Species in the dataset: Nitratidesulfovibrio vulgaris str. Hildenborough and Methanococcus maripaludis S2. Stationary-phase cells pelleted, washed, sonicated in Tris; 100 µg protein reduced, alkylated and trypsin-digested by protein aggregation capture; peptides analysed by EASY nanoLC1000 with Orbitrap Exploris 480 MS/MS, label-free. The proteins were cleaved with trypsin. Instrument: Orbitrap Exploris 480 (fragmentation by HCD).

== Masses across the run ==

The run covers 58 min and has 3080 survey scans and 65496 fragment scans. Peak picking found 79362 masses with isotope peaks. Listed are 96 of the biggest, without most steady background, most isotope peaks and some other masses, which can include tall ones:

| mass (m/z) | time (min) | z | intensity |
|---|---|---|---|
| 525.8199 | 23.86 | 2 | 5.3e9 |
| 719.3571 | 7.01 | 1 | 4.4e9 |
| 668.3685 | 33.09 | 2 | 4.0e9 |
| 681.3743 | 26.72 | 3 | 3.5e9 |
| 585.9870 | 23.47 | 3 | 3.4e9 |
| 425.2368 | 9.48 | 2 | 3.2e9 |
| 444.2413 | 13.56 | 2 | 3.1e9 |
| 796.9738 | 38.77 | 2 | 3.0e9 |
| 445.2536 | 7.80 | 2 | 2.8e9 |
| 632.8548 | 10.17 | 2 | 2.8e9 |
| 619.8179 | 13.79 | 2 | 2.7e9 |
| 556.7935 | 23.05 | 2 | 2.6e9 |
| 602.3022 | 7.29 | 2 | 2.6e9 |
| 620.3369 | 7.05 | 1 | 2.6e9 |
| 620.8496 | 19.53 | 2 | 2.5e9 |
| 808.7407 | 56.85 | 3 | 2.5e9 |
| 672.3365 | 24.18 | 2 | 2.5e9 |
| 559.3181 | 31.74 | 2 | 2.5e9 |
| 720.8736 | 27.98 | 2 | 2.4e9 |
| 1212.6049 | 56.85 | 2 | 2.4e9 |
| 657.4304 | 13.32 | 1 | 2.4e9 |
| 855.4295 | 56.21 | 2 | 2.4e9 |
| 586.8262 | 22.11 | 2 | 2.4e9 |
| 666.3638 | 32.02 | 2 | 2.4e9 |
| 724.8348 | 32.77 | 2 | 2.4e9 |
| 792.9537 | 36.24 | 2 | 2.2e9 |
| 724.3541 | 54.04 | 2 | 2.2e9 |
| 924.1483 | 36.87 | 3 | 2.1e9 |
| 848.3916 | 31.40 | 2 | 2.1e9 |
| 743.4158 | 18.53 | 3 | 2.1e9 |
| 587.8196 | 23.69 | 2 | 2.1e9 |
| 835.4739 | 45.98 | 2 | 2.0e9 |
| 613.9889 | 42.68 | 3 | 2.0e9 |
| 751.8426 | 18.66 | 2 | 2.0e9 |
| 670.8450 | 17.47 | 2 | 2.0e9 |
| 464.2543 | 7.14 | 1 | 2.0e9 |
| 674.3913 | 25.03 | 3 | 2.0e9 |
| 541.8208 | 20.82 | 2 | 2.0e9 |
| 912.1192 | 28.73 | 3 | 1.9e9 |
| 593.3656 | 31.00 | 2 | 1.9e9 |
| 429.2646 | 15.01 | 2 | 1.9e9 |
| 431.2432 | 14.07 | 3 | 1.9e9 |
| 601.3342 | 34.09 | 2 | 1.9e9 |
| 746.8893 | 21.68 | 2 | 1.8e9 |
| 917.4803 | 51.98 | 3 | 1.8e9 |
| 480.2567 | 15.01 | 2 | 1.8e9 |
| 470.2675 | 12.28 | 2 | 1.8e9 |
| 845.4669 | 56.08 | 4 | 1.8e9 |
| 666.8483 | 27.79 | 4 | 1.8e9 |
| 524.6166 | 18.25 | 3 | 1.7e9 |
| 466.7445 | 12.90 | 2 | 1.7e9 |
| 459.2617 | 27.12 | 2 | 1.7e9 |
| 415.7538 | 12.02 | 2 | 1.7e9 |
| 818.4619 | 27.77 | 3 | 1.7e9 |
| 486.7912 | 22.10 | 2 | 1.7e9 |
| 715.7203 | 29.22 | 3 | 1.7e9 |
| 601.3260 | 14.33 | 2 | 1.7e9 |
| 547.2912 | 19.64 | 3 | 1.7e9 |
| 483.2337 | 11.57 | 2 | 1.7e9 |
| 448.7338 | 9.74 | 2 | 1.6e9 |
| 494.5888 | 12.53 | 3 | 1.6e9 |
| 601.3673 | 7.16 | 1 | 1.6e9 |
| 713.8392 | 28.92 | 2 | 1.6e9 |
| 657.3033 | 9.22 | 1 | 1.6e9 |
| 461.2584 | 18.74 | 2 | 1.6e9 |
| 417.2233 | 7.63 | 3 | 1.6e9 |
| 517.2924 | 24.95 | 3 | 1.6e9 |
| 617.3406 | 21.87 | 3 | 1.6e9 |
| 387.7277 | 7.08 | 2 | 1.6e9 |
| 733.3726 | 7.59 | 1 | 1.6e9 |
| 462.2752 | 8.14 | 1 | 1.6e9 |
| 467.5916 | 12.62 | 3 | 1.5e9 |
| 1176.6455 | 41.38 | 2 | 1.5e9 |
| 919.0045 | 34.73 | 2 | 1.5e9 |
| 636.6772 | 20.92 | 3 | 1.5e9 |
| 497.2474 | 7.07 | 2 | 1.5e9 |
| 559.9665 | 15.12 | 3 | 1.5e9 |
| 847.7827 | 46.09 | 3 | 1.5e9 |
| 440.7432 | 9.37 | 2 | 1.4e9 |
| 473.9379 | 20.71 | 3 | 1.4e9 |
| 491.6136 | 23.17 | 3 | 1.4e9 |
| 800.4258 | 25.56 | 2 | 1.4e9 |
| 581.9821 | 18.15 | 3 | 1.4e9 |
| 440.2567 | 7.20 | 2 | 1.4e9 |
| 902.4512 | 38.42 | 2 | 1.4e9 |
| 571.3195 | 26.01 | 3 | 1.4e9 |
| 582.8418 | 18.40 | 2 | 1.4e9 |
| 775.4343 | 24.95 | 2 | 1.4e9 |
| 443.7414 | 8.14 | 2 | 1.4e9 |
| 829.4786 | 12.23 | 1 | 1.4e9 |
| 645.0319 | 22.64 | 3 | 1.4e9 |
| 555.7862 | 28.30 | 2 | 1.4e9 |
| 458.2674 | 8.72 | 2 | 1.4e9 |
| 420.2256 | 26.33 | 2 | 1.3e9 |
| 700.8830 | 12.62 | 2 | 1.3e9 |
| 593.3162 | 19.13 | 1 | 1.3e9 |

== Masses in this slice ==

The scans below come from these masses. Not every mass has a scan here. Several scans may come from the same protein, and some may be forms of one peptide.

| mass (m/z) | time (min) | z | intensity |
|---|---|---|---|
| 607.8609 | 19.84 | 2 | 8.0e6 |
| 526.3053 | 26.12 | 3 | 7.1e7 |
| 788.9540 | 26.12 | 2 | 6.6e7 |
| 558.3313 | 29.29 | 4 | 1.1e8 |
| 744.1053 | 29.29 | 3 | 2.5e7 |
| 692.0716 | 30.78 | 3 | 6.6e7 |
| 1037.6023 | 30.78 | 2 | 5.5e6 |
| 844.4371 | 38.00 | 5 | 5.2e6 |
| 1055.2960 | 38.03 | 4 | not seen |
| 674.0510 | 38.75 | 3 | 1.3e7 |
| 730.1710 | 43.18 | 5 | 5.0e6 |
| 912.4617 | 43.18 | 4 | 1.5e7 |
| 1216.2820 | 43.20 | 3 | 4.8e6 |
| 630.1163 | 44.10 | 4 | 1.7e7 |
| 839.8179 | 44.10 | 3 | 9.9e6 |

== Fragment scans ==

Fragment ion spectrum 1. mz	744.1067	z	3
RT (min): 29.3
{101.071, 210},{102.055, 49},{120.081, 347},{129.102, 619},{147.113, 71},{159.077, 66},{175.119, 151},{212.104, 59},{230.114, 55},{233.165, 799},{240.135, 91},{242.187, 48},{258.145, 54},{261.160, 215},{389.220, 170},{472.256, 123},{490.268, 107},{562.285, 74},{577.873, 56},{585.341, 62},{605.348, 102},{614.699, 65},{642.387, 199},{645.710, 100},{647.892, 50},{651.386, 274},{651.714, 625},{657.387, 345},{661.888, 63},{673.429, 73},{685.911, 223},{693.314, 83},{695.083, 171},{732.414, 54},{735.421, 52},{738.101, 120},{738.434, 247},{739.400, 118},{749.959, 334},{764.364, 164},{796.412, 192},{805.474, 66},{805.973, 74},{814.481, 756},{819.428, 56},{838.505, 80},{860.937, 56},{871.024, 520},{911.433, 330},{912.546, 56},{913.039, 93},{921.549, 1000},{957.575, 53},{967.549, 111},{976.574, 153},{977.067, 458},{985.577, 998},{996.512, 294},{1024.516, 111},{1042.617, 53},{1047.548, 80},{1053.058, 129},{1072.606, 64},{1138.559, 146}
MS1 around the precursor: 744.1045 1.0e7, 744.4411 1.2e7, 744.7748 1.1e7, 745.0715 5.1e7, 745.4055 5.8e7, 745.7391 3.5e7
Candidate peptides:
1) FIQTIEKSEALIGKEVLRR - 0.99
Protein: DUF2193 domain-containing protein (MMP0961, Q6LYM9)
Matched peaks:
y1 175.12
y10++ 577.87
y12++ 685.91
y13++ 749.96
y14++ 814.48
y15++ 871.02
y16++ 921.55
y16+++ 614.70
y17++ 985.58
y17+++ 657.39
y18+++ 695.08
b2 261.16
b3 389.22
b4 490.27
y14-H2O++ 805.47
y14-NH3++ 805.97
y16-H2O++ 912.55
y16-NH3++ 913.04
y17-H2O++ 976.57
y17-NH3++ 977.07
b4-H2O 472.26
b5-H2O 585.34
a2 233.17
precursor-H2O+++ 738.10
precursor-NH3+++ 738.43
QT-H2O internal 212.10
QT internal 230.11
EK-H2O internal 240.14
EK internal 258.15
Imm-Q 101.07
Imm-E 102.06
Imm-F 120.08
Probably co-isolated: KLSAIEPVEKNIFAMSEAQK, charge 3, m/z 745.07; its peaks: y1 147.11, b2 242.19, y5 562.29, b6 642.39, y7 764.36, b8 838.51, y8 911.43, b9 967.55, y9 1024.52, y10 1138.56

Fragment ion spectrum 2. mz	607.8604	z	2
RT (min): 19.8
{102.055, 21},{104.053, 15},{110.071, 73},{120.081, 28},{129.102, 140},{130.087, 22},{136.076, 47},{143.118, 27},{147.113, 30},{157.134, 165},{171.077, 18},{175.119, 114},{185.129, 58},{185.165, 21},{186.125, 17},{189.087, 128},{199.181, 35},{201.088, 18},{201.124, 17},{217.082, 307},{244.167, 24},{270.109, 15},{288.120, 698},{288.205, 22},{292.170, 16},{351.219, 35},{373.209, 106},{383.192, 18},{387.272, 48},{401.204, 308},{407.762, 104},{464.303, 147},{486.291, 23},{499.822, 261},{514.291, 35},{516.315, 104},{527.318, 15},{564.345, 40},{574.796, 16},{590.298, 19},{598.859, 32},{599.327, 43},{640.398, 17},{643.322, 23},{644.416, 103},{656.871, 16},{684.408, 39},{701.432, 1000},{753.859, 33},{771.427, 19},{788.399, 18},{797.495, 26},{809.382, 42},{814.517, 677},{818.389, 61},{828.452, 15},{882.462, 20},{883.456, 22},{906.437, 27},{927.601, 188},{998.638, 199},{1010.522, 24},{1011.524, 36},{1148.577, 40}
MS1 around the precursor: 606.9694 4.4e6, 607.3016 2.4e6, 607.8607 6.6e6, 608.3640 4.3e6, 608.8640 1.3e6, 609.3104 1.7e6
Candidate peptides:
1) SEALIGKEVLR - 0.99
Protein: DUF2193 domain-containing protein (MMP0961, Q6LYM9)
Matched peaks:
y1 175.12
y2 288.21
y3 387.27
y4 516.32
y5 644.42
y6 701.43
y6++ 351.22
y7 814.52
y7++ 407.76
y8 927.60
y8++ 464.30
y9 998.64
y9++ 499.82
y10++ 564.35
b2 217.08
b3 288.12
b4 401.20
b5 514.29
b8 828.45
y6-NH3 684.41
y7-NH3 797.50
b3-H2O 270.11
b4-H2O 383.19
a2 189.09
a4 373.21
a5 486.29
precursor-H2O++ 598.86
AL-CO internal 157.13
AL internal 185.13
GK internal 186.13
EA internal 201.09
Imm-E 102.06

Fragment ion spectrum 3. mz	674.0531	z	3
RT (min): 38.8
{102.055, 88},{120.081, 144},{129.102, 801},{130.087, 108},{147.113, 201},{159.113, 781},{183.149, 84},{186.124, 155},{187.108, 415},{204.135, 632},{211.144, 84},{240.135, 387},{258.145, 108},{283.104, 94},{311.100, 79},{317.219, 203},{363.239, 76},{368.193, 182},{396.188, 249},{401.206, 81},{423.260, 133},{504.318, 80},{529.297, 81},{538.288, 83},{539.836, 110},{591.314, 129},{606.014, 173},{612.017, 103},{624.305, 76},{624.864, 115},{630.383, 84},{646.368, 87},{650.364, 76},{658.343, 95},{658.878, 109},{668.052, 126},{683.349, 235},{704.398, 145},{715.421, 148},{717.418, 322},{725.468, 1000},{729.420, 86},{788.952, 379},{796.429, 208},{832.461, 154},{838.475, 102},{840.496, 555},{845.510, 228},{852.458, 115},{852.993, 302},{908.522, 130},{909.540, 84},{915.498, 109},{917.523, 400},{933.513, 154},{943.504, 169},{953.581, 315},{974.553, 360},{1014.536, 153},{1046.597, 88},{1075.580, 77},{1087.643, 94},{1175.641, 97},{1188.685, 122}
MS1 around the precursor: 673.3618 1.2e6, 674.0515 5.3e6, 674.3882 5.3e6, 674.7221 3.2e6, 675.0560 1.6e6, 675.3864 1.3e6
Candidate peptides:
1) SVEKFIQTIEKSEALIGK - 0.99
Protein: DUF2193 domain-containing protein (MMP0961, Q6LYM9)
Matched peaks:
y1 147.11
y2 204.14
y3 317.22
y3++ 159.11
y6 630.38
y7 717.42
y8 845.51
y8++ 423.26
y9 974.55
y10 1087.64
y11 1188.69
y12++ 658.88
y13++ 715.42
y14++ 788.95
y15++ 852.99
y16++ 917.52
y16+++ 612.02
b2 187.11
b5 591.31
b6 704.40
b7 832.46
b8 933.51
b9 1046.60
b10 1175.64
b15++ 852.46
y1-H2O 129.10
y1-NH3 130.09
y2-H2O 186.12
y12-NH3++ 650.36
y16-H2O++ 908.52
b8-H2O 915.50
precursor-H2O+++ 668.05
EK-H2O internal 240.14
EK internal 258.15
SEAL internal 401.21
Imm-E 102.06
Imm-F 120.08

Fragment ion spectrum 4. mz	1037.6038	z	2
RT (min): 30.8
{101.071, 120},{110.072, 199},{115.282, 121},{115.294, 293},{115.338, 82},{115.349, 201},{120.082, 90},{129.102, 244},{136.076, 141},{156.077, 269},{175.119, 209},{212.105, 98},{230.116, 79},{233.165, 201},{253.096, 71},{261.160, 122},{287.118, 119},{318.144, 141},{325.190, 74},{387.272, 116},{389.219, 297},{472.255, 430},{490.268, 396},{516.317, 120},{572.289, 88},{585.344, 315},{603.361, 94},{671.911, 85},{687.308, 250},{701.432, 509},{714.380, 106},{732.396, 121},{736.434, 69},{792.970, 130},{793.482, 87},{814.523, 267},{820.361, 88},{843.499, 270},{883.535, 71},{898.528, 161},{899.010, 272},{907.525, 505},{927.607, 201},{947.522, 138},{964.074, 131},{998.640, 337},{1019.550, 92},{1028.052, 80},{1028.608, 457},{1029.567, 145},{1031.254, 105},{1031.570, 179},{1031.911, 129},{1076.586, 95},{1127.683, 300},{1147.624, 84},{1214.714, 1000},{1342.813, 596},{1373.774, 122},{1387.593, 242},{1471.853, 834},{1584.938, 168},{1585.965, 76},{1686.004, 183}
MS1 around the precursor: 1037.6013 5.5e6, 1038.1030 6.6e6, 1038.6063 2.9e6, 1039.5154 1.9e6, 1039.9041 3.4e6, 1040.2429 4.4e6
Compared with scan 1, the neutral mass is about 156.11 Da lighter. Recurring here: scan 1's b2, b3, b4 and y1. Shifted by that mass, divided by the ion's charge: scan 1's y13++ to 671.91 (y12++ here), y14++ to 736.43 (y13++ here), y15++ to 792.97 (y14++ here), y16++ to 843.50 (y15++ here), y17++ to 907.53 (y16++ here).
Candidate peptides:
1) FIQTIEKSEALIGKEVLR - 0.99
Protein: DUF2193 domain-containing protein (MMP0961, Q6LYM9)
Matched peaks:
y1 175.12
y3 387.27
y4 516.32
y6 701.43
y7 814.52
y8 927.61
y9 998.64
y10 1127.68
y11 1214.71
y12 1342.81
y12++ 671.91
y13 1471.85
y13++ 736.43
y14 1584.94
y14++ 792.97
y15 1686.00
y15++ 843.50
y16++ 907.53
y17++ 964.07
b2 261.16
b3 389.22
b4 490.27
b5 603.36
b6 732.40
b8 947.52
b12 1373.77
y16-H2O++ 898.53
y16-NH3++ 899.01
b4-H2O 472.26
b5-H2O 585.34
b6-H2O 714.38
a2 233.17
precursor-H2O++ 1028.61
QT-H2O internal 212.11
QT internal 230.12
Imm-Q 101.07
Imm-F 120.08

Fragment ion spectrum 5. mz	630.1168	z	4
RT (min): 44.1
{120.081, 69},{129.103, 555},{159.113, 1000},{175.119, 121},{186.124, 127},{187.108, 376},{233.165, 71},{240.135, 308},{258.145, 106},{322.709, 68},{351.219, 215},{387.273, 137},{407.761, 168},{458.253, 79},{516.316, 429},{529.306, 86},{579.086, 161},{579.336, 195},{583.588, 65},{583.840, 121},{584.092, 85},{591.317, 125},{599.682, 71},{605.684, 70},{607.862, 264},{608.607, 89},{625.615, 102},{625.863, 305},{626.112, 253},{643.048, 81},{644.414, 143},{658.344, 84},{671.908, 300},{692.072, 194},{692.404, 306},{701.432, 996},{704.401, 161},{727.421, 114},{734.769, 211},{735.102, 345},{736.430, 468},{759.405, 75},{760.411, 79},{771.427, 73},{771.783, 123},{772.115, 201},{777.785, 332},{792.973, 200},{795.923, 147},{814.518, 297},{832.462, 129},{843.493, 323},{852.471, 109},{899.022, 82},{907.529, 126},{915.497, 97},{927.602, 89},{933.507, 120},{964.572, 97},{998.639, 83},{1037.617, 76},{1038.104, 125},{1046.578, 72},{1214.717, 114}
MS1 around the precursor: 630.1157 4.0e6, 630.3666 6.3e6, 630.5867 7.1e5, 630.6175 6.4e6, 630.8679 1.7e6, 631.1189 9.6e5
Against scan 4, the neutral mass is about 443.25 Da heavier. Shared peaks include scan 4's y8, y9, y11, y12++, y13++, y14++, y15++ and y16++. Shifted by that mass: scan 4's b2 to 704.40 (b6 here), b3 to 832.46 (b7 here), b4 to 933.51 (b8 here).
Candidate peptides:
1) SVEKFIQTIEKSEALIGKEVLR - 0.99
Protein: DUF2193 domain-containing protein (MMP0961, Q6LYM9)
Matched peaks:
y1 175.12
y3 387.27
y4 516.32
y5 644.41
y5++ 322.71
y6 701.43
y6++ 351.22
y7 814.52
y7++ 407.76
y8 927.60
y9 998.64
y11 1214.72
y11++ 607.86
y12++ 671.91
y13++ 736.43
y14++ 792.97
y15++ 843.49
y16++ 907.53
y17+++ 643.05
y18+++ 692.07
y19+++ 734.77
y20+++ 777.79
y20++++ 583.59
b2 187.11
b5 591.32
b6 704.40
b7 832.46
b8 933.51
b13++ 760.41
b14++ 795.92
b15++ 852.47
y13-H2O++ 727.42
b8-H2O 915.50
b8-H2O++ 458.25
a2 159.11
precursor-H2O++++ 625.62
precursor-NH3++++ 625.86
GK internal 186.12
EK-H2O internal 240.14
EK internal 258.15
Imm-F 120.08
y20++++ isotope 583.84
y20++++ 2nd isotope 584.09
precursor-NH3++++ isotope 626.11
y18+++ isotope 692.40
y19+++ isotope 735.10

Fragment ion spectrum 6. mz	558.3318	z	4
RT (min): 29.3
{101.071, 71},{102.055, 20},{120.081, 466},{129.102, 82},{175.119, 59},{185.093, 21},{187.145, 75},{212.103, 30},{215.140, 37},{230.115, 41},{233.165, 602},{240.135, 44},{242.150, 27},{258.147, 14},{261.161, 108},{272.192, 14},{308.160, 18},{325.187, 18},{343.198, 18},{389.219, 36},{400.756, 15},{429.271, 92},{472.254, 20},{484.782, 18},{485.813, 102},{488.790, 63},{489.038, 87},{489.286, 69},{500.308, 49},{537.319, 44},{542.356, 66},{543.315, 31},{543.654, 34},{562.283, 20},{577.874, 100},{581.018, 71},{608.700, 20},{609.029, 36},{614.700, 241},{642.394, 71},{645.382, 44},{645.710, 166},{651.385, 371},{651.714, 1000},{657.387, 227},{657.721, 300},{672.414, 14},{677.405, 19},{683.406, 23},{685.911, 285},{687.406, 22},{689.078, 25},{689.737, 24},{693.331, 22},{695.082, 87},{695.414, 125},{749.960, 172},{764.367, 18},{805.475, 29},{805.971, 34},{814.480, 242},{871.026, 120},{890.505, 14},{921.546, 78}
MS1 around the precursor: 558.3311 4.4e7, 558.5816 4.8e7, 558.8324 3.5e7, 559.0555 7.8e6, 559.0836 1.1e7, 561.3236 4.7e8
The same neutral mass as scan 1, at another charge and at about the same time. Shared peaks include that scan's y12++, y13++, y14++, y15++, y16++, y16+++, y17+++ and y18+++.
Candidate peptides:
1) FIQTIEKSEALIGKEVLRR - 0.99
Protein: DUF2193 domain-containing protein (MMP0961, Q6LYM9)
Matched peaks:
y1 175.12
y4++ 272.19
y5 672.41
y6++ 400.76
y7++ 429.27
y8++ 485.81
y9++ 542.36
y10++ 577.87
y11++ 642.39
y12++ 685.91
y13++ 749.96
y13+++ 500.31
y14++ 814.48
y15++ 871.03
y15+++ 581.02
y16++ 921.55
y16+++ 614.70
y17+++ 657.39
y18+++ 695.08
b2 261.16
b3 389.22
y12-NH3++ 677.41
y14-H2O++ 805.48
y14-NH3++ 805.97
b4-H2O 472.25
a2 233.17
TI-CO internal 187.15
QT-H2O internal 212.10
TI internal 215.14
QT internal 230.12
EK-H2O internal 240.14
IQ internal 242.15
EK internal 258.15
IQT-H2O internal 325.19
IQT internal 343.20
Imm-Q 101.07
Imm-E 102.06
Imm-F 120.08
y17+++ isotope 657.72
y18+++ isotope 695.41

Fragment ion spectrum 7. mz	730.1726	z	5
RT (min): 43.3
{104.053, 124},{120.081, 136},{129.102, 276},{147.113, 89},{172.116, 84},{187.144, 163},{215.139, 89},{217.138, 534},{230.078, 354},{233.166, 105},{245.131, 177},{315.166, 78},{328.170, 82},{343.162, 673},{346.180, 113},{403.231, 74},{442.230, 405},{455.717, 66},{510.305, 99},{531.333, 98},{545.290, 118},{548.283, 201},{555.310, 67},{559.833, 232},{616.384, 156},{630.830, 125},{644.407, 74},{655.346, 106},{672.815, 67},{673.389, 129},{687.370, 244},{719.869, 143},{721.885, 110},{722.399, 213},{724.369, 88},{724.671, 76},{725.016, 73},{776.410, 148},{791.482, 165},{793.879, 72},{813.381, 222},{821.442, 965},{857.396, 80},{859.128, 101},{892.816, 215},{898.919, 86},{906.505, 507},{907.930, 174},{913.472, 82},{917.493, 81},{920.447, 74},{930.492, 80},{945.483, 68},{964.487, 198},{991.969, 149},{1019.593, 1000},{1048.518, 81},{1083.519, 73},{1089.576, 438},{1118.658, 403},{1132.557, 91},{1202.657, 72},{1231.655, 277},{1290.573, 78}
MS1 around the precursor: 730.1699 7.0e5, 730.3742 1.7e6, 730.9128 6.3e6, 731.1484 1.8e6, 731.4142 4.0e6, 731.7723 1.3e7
Candidate peptides:
1) TVRPEDDPFVEHYQTPAILEILYKEDPEFR - 0.90
Protein: DUF2193 domain-containing protein (MMP0961, Q6LYM9)
Matched peaks:
y4 548.28
y7 920.45
y8 1083.52
y10++ 655.35
y11++ 719.87
y12++ 776.41
y23+++ 945.48
b7 813.38
b8++ 455.72
b14++ 857.40
b15++ 907.93
b17++ 991.97
b18++ 1048.52
b15-H2O++ 898.92
Imm-F 120.08
Probably co-isolated: MITIPEVEKSSDFIKIPIDHFFSVK, charge 4, m/z 730.90; its peaks: y1 147.11, b2 245.13, b3 346.18, b8 913.47, y9 1089.58, y10 1202.66

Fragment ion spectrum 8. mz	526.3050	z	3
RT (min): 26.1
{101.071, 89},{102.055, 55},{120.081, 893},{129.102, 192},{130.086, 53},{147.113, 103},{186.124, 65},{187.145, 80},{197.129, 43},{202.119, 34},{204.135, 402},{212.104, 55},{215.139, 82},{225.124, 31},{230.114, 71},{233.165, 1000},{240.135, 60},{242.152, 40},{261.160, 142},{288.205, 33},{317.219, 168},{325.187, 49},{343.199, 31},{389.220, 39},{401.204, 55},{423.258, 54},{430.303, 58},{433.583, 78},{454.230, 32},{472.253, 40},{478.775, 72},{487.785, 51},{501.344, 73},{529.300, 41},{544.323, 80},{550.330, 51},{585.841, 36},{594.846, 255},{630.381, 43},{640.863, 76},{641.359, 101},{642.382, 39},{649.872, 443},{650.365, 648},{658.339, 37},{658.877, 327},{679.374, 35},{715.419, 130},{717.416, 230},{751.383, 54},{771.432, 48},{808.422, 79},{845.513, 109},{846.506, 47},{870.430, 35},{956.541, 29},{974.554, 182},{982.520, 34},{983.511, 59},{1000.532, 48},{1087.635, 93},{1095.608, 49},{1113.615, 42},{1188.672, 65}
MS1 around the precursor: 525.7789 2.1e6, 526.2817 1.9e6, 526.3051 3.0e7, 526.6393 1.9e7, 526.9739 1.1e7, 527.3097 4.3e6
Relative to scan 3, this peptide measures about 443.24 Da lighter. Shared peaks include that scan's y6, y7, y8, y8++, y9, y10, y12++ and y13++. Moved by the same mass: scan 3's b6 to 261.16 (b2 here), b7 to 389.22 (b3 here).
Candidate peptides:
1) FIQTIEKSEALIGK - 0.99
Protein: DUF2193 domain-containing protein (MMP0961, Q6LYM9)
Matched peaks:
y1 147.11
y2 204.14
y3 317.22
y4 430.30
y5 501.34
y6 630.38
y7 717.42
y8 845.51
y8++ 423.26
y9 974.55
y9++ 487.79
y10 1087.64
y10++ 544.32
y11++ 594.85
y12++ 658.88
y13++ 715.42
b2 261.16
b3 389.22
y1-H2O 129.10
y1-NH3 130.09
y2-H2O 186.12
y9-H2O 956.54
y9-H2O++ 478.78
y11-H2O++ 585.84
y12-H2O++ 649.87
y12-NH3++ 650.37
b4-H2O 472.25
a2 233.17
TI-CO internal 187.15
TI-H2O internal 197.13
QT-CO internal 202.12
QT-H2O internal 212.10
TI internal 215.14
QT internal 230.11
IQ internal 242.15
IQT-H2O internal 325.19
IQT internal 343.20
SEAL internal 401.20
Imm-Q 101.07
Imm-E 102.06
Imm-F 120.08

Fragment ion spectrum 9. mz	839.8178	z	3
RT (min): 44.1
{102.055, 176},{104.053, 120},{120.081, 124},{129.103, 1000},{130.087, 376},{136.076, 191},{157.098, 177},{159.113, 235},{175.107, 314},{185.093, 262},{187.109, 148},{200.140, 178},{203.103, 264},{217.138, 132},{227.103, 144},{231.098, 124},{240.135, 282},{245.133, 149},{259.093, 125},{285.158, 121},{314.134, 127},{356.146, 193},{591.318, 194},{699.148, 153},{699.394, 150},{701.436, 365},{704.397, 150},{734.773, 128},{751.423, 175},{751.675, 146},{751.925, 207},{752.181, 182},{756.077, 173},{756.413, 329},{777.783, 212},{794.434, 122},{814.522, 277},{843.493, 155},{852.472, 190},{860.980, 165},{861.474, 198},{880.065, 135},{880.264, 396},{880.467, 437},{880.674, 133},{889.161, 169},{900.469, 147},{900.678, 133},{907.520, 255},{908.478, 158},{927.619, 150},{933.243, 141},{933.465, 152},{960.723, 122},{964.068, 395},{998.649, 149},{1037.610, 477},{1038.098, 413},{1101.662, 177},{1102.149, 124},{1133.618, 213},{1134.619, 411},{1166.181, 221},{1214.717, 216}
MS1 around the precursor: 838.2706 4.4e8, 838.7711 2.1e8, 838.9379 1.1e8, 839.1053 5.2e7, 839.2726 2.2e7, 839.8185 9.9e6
Same neutral mass as scan 5, at another charge and at about the same time. The peaks in common include scan 5's y7, y8, y9, y11, y15++, y16++, y19+++ and y20+++.
Candidate peptides:
1) SVEKFIQTIEKSEALIGKEVLR - 0.90
Protein: DUF2193 domain-containing protein (MMP0961, Q6LYM9)
Matched peaks:
y6 701.44
y7 814.52
y8 927.62
y9 998.65
y11 1214.72
y15++ 843.49
y16++ 907.52
y17++ 964.07
y18++ 1037.61
y19++ 1101.66
y19+++ 734.77
y20++ 1166.18
y20+++ 777.78
b2 187.11
b5 591.32
b6 704.40
b15++ 852.47
a2 159.11
Imm-E 102.06
Imm-F 120.08

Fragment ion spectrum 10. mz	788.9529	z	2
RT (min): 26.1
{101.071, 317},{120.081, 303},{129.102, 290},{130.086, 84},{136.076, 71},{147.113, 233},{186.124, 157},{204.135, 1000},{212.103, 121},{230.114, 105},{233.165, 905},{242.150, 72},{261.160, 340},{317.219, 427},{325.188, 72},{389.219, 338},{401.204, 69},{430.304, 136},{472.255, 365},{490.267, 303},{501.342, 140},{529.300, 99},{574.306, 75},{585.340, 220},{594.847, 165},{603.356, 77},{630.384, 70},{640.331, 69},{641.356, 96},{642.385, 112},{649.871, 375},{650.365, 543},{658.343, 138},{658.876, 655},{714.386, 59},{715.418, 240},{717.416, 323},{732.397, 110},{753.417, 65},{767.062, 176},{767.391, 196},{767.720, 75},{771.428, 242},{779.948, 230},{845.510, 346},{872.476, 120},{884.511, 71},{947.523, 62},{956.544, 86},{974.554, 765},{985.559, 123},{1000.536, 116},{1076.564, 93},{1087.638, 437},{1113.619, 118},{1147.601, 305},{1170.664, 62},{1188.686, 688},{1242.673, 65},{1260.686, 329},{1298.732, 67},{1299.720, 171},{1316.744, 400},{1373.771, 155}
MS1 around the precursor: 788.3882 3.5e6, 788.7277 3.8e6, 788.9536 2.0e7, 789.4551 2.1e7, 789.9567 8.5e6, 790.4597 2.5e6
Same neutral mass as scan 8, in a different charge state and at about the same time. Recurring here: scan 8's y6, y7, y8, y9, y10, y11++, y12++ and y13++.
Candidate peptides:
1) FIQTIEKSEALIGK - 0.99
Protein: DUF2193 domain-containing protein (MMP0961, Q6LYM9)
Matched peaks:
y1 147.11
y2 204.14
y3 317.22
y4 430.30
y5 501.34
y6 630.38
y7 717.42
y8 845.51
y9 974.55
y10 1087.64
y11 1188.69
y11++ 594.85
y12 1316.74
y12++ 658.88
y13++ 715.42
b2 261.16
b3 389.22
b4 490.27
b5 603.36
b6 732.40
b8 947.52
b9 1076.56
b10 1147.60
b10++ 574.31
b11 1260.69
b12 1373.77
y1-H2O 129.10
y1-NH3 130.09
y2-H2O 186.12
y9-H2O 956.54
y11-H2O 1170.66
y12-H2O 1298.73
y12-NH3 1299.72
y12-H2O++ 649.87
y12-NH3++ 650.37
b4-H2O 472.26
b5-H2O 585.34
b6-H2O 714.39
b11-H2O 1242.67
a2 233.17
precursor-H2O++ 779.95
QT-H2O internal 212.10
QT internal 230.11
IQ internal 242.15
SEAL internal 401.20
Imm-Q 101.07
Imm-F 120.08

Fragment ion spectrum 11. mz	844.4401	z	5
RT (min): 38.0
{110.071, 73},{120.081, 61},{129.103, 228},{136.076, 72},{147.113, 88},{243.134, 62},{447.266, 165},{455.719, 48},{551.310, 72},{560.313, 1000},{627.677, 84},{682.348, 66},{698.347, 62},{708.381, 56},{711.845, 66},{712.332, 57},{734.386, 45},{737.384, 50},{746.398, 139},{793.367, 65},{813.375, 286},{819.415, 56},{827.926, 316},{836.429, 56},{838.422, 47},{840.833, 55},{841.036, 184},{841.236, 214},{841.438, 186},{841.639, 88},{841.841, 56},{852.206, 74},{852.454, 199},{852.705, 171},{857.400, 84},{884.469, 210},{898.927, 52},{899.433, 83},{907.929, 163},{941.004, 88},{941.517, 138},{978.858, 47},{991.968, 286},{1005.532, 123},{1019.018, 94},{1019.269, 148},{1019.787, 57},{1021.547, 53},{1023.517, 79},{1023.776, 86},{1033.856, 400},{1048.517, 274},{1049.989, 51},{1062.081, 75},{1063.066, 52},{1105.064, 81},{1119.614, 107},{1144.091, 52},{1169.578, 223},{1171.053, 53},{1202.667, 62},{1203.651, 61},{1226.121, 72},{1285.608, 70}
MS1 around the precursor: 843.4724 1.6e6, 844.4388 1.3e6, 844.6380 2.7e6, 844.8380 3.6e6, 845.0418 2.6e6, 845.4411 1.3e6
Relative to scan 7, this peptide measures about 571.34 Da heavier. Shared peaks include that scan's b7, b8++, b14++, b15++, b17++ and b18++. Moved by the same mass, divided by the ion's charge: scan 7's y4 to 1119.61 (y9 here), y10++ to 941.00 (y15++ here), y11++ to 1005.53 (y16++ here), y12++ to 1062.08 (y17++ here).
Candidate peptides:
1) TVRPEDDPFVEHYQTPAILEILYKEDPEFRKSVEK - 0.99
Protein: DUF2193 domain-containing protein (MMP0961, Q6LYM9)
Matched peaks:
y1 147.11
y7++ 447.27
y9 1119.61
y9++ 560.31
y11++ 682.35
y12++ 746.40
y13++ 827.93
y14++ 884.47
y15++ 941.00
y15+++ 627.68
y16++ 1005.53
y17++ 1062.08
y17+++ 708.38
y20++ 1202.67
y25+++ 1021.55
b6 698.35
b7 813.38
b8++ 455.72
b11 1285.61
b12++ 711.85
b13++ 793.37
b14++ 857.40
b15++ 907.93
b17++ 991.97
b18++ 1048.52
b19++ 1105.06
b20++ 1169.58
b21++ 1226.12
b26+++ 1033.86
y1-H2O 129.10
y9-H2O++ 551.31
y12-H2O++ 737.38
y13-NH3++ 819.42
b15-H2O++ 898.93
precursor-H2O^5 840.83
precursor-NH3^5 841.04
LE internal 243.13
Imm-H 110.07
Imm-F 120.08
Imm-Y 136.08
precursor-NH3^5 isotope 841.24
precursor-NH3^5 2nd isotope 841.44
precursor-NH3^5 3rd isotope 841.64
b15-H2O++ isotope 899.43

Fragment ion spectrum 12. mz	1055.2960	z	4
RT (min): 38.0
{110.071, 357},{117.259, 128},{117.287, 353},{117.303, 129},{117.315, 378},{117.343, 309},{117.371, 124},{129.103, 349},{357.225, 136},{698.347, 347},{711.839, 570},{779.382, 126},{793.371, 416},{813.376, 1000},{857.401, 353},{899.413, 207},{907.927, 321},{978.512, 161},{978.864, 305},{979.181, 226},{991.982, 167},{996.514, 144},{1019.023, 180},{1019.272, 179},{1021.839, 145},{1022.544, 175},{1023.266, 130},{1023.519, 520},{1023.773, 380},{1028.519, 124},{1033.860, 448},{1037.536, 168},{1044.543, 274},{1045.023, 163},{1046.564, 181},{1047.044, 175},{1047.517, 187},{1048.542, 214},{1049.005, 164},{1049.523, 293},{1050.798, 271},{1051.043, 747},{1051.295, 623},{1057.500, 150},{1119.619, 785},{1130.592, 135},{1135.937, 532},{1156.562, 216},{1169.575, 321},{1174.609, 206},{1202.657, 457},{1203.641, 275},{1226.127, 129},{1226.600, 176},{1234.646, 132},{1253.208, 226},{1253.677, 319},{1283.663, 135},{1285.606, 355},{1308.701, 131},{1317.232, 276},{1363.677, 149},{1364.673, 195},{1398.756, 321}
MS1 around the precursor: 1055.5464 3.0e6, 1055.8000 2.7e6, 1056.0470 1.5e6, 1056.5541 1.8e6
Same neutral mass as scan 11, in a different charge state and at about the same time. The peaks in common include scan 11's b14++, b15++, b17++, b20++, b21++, b26+++, y9 and y20++.
Candidate peptides:
1) TVRPEDDPFVEHYQTPAILEILYKEDPEFRKSVEK - 0.99
Protein: DUF2193 domain-containing protein (MMP0961, Q6LYM9)
Matched peaks:
y9 1119.62
y10 1234.65
y11 1363.68
y20++ 1202.66
y21++ 1253.21
y22++ 1317.23
y23++ 1398.76
y24+++ 978.51
y28+++ 1135.94
b3 357.23
b6 698.35
b7 813.38
b9 1057.50
b10 1156.56
b11 1285.61
b12++ 711.84
b13++ 793.37
b14++ 857.40
b15++ 907.93
b17++ 991.98
b20++ 1169.58
b21++ 1226.13
b26+++ 1033.86
y1-H2O 129.10
y16-H2O++ 996.51
y22-NH3++ 1308.70
b15-NH3++ 899.41
precursor-H2O++++ 1050.80
precursor-NH3++++ 1051.04
Imm-H 110.07
precursor-NH3++++ isotope 1051.30
y11 isotope 1364.67

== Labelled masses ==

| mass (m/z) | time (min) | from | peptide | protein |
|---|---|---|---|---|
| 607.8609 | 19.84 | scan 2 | SEALIGKEVLR | DUF2193 domain-containing protein (Q6LYM9) |
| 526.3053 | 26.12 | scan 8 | FIQTIEKSEALIGK | DUF2193 domain-containing protein (Q6LYM9) |
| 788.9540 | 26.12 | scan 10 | FIQTIEKSEALIGK | DUF2193 domain-containing protein (Q6LYM9) |
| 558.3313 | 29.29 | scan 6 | FIQTIEKSEALIGKEVLRR | DUF2193 domain-containing protein (Q6LYM9) |
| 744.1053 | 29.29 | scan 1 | FIQTIEKSEALIGKEVLRR | DUF2193 domain-containing protein (Q6LYM9) |
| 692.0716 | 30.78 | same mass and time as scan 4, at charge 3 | FIQTIEKSEALIGKEVLR | DUF2193 domain-containing protein (Q6LYM9) |
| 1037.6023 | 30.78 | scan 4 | FIQTIEKSEALIGKEVLR | DUF2193 domain-containing protein (Q6LYM9) |
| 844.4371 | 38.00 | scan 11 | TVRPEDDPFVEHYQTPAILEILYKEDPEFRKSVEK | DUF2193 domain-containing protein (Q6LYM9) |
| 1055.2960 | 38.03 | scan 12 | TVRPEDDPFVEHYQTPAILEILYKEDPEFRKSVEK | DUF2193 domain-containing protein (Q6LYM9) |
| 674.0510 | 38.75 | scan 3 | SVEKFIQTIEKSEALIGK | DUF2193 domain-containing protein (Q6LYM9) |
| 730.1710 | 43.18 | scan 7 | TVRPEDDPFVEHYQTPAILEILYKEDPEFR | DUF2193 domain-containing protein (Q6LYM9) |
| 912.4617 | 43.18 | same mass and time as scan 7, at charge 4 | TVRPEDDPFVEHYQTPAILEILYKEDPEFR | DUF2193 domain-containing protein (Q6LYM9) |
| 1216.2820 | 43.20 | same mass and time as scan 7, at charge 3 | TVRPEDDPFVEHYQTPAILEILYKEDPEFR | DUF2193 domain-containing protein (Q6LYM9) |
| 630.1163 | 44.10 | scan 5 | SVEKFIQTIEKSEALIGKEVLR | DUF2193 domain-containing protein (Q6LYM9) |
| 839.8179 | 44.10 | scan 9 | SVEKFIQTIEKSEALIGKEVLR | DUF2193 domain-containing protein (Q6LYM9) |

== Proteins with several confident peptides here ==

- Scans 1, 2, 3, 4, 5, 6, 7, 8, 9, 10, 11 and 12: 8 peptides of DUF2193 domain-containing protein (MMP0961, Q6LYM9). These scans cover residues 77-130 of its 499 residues.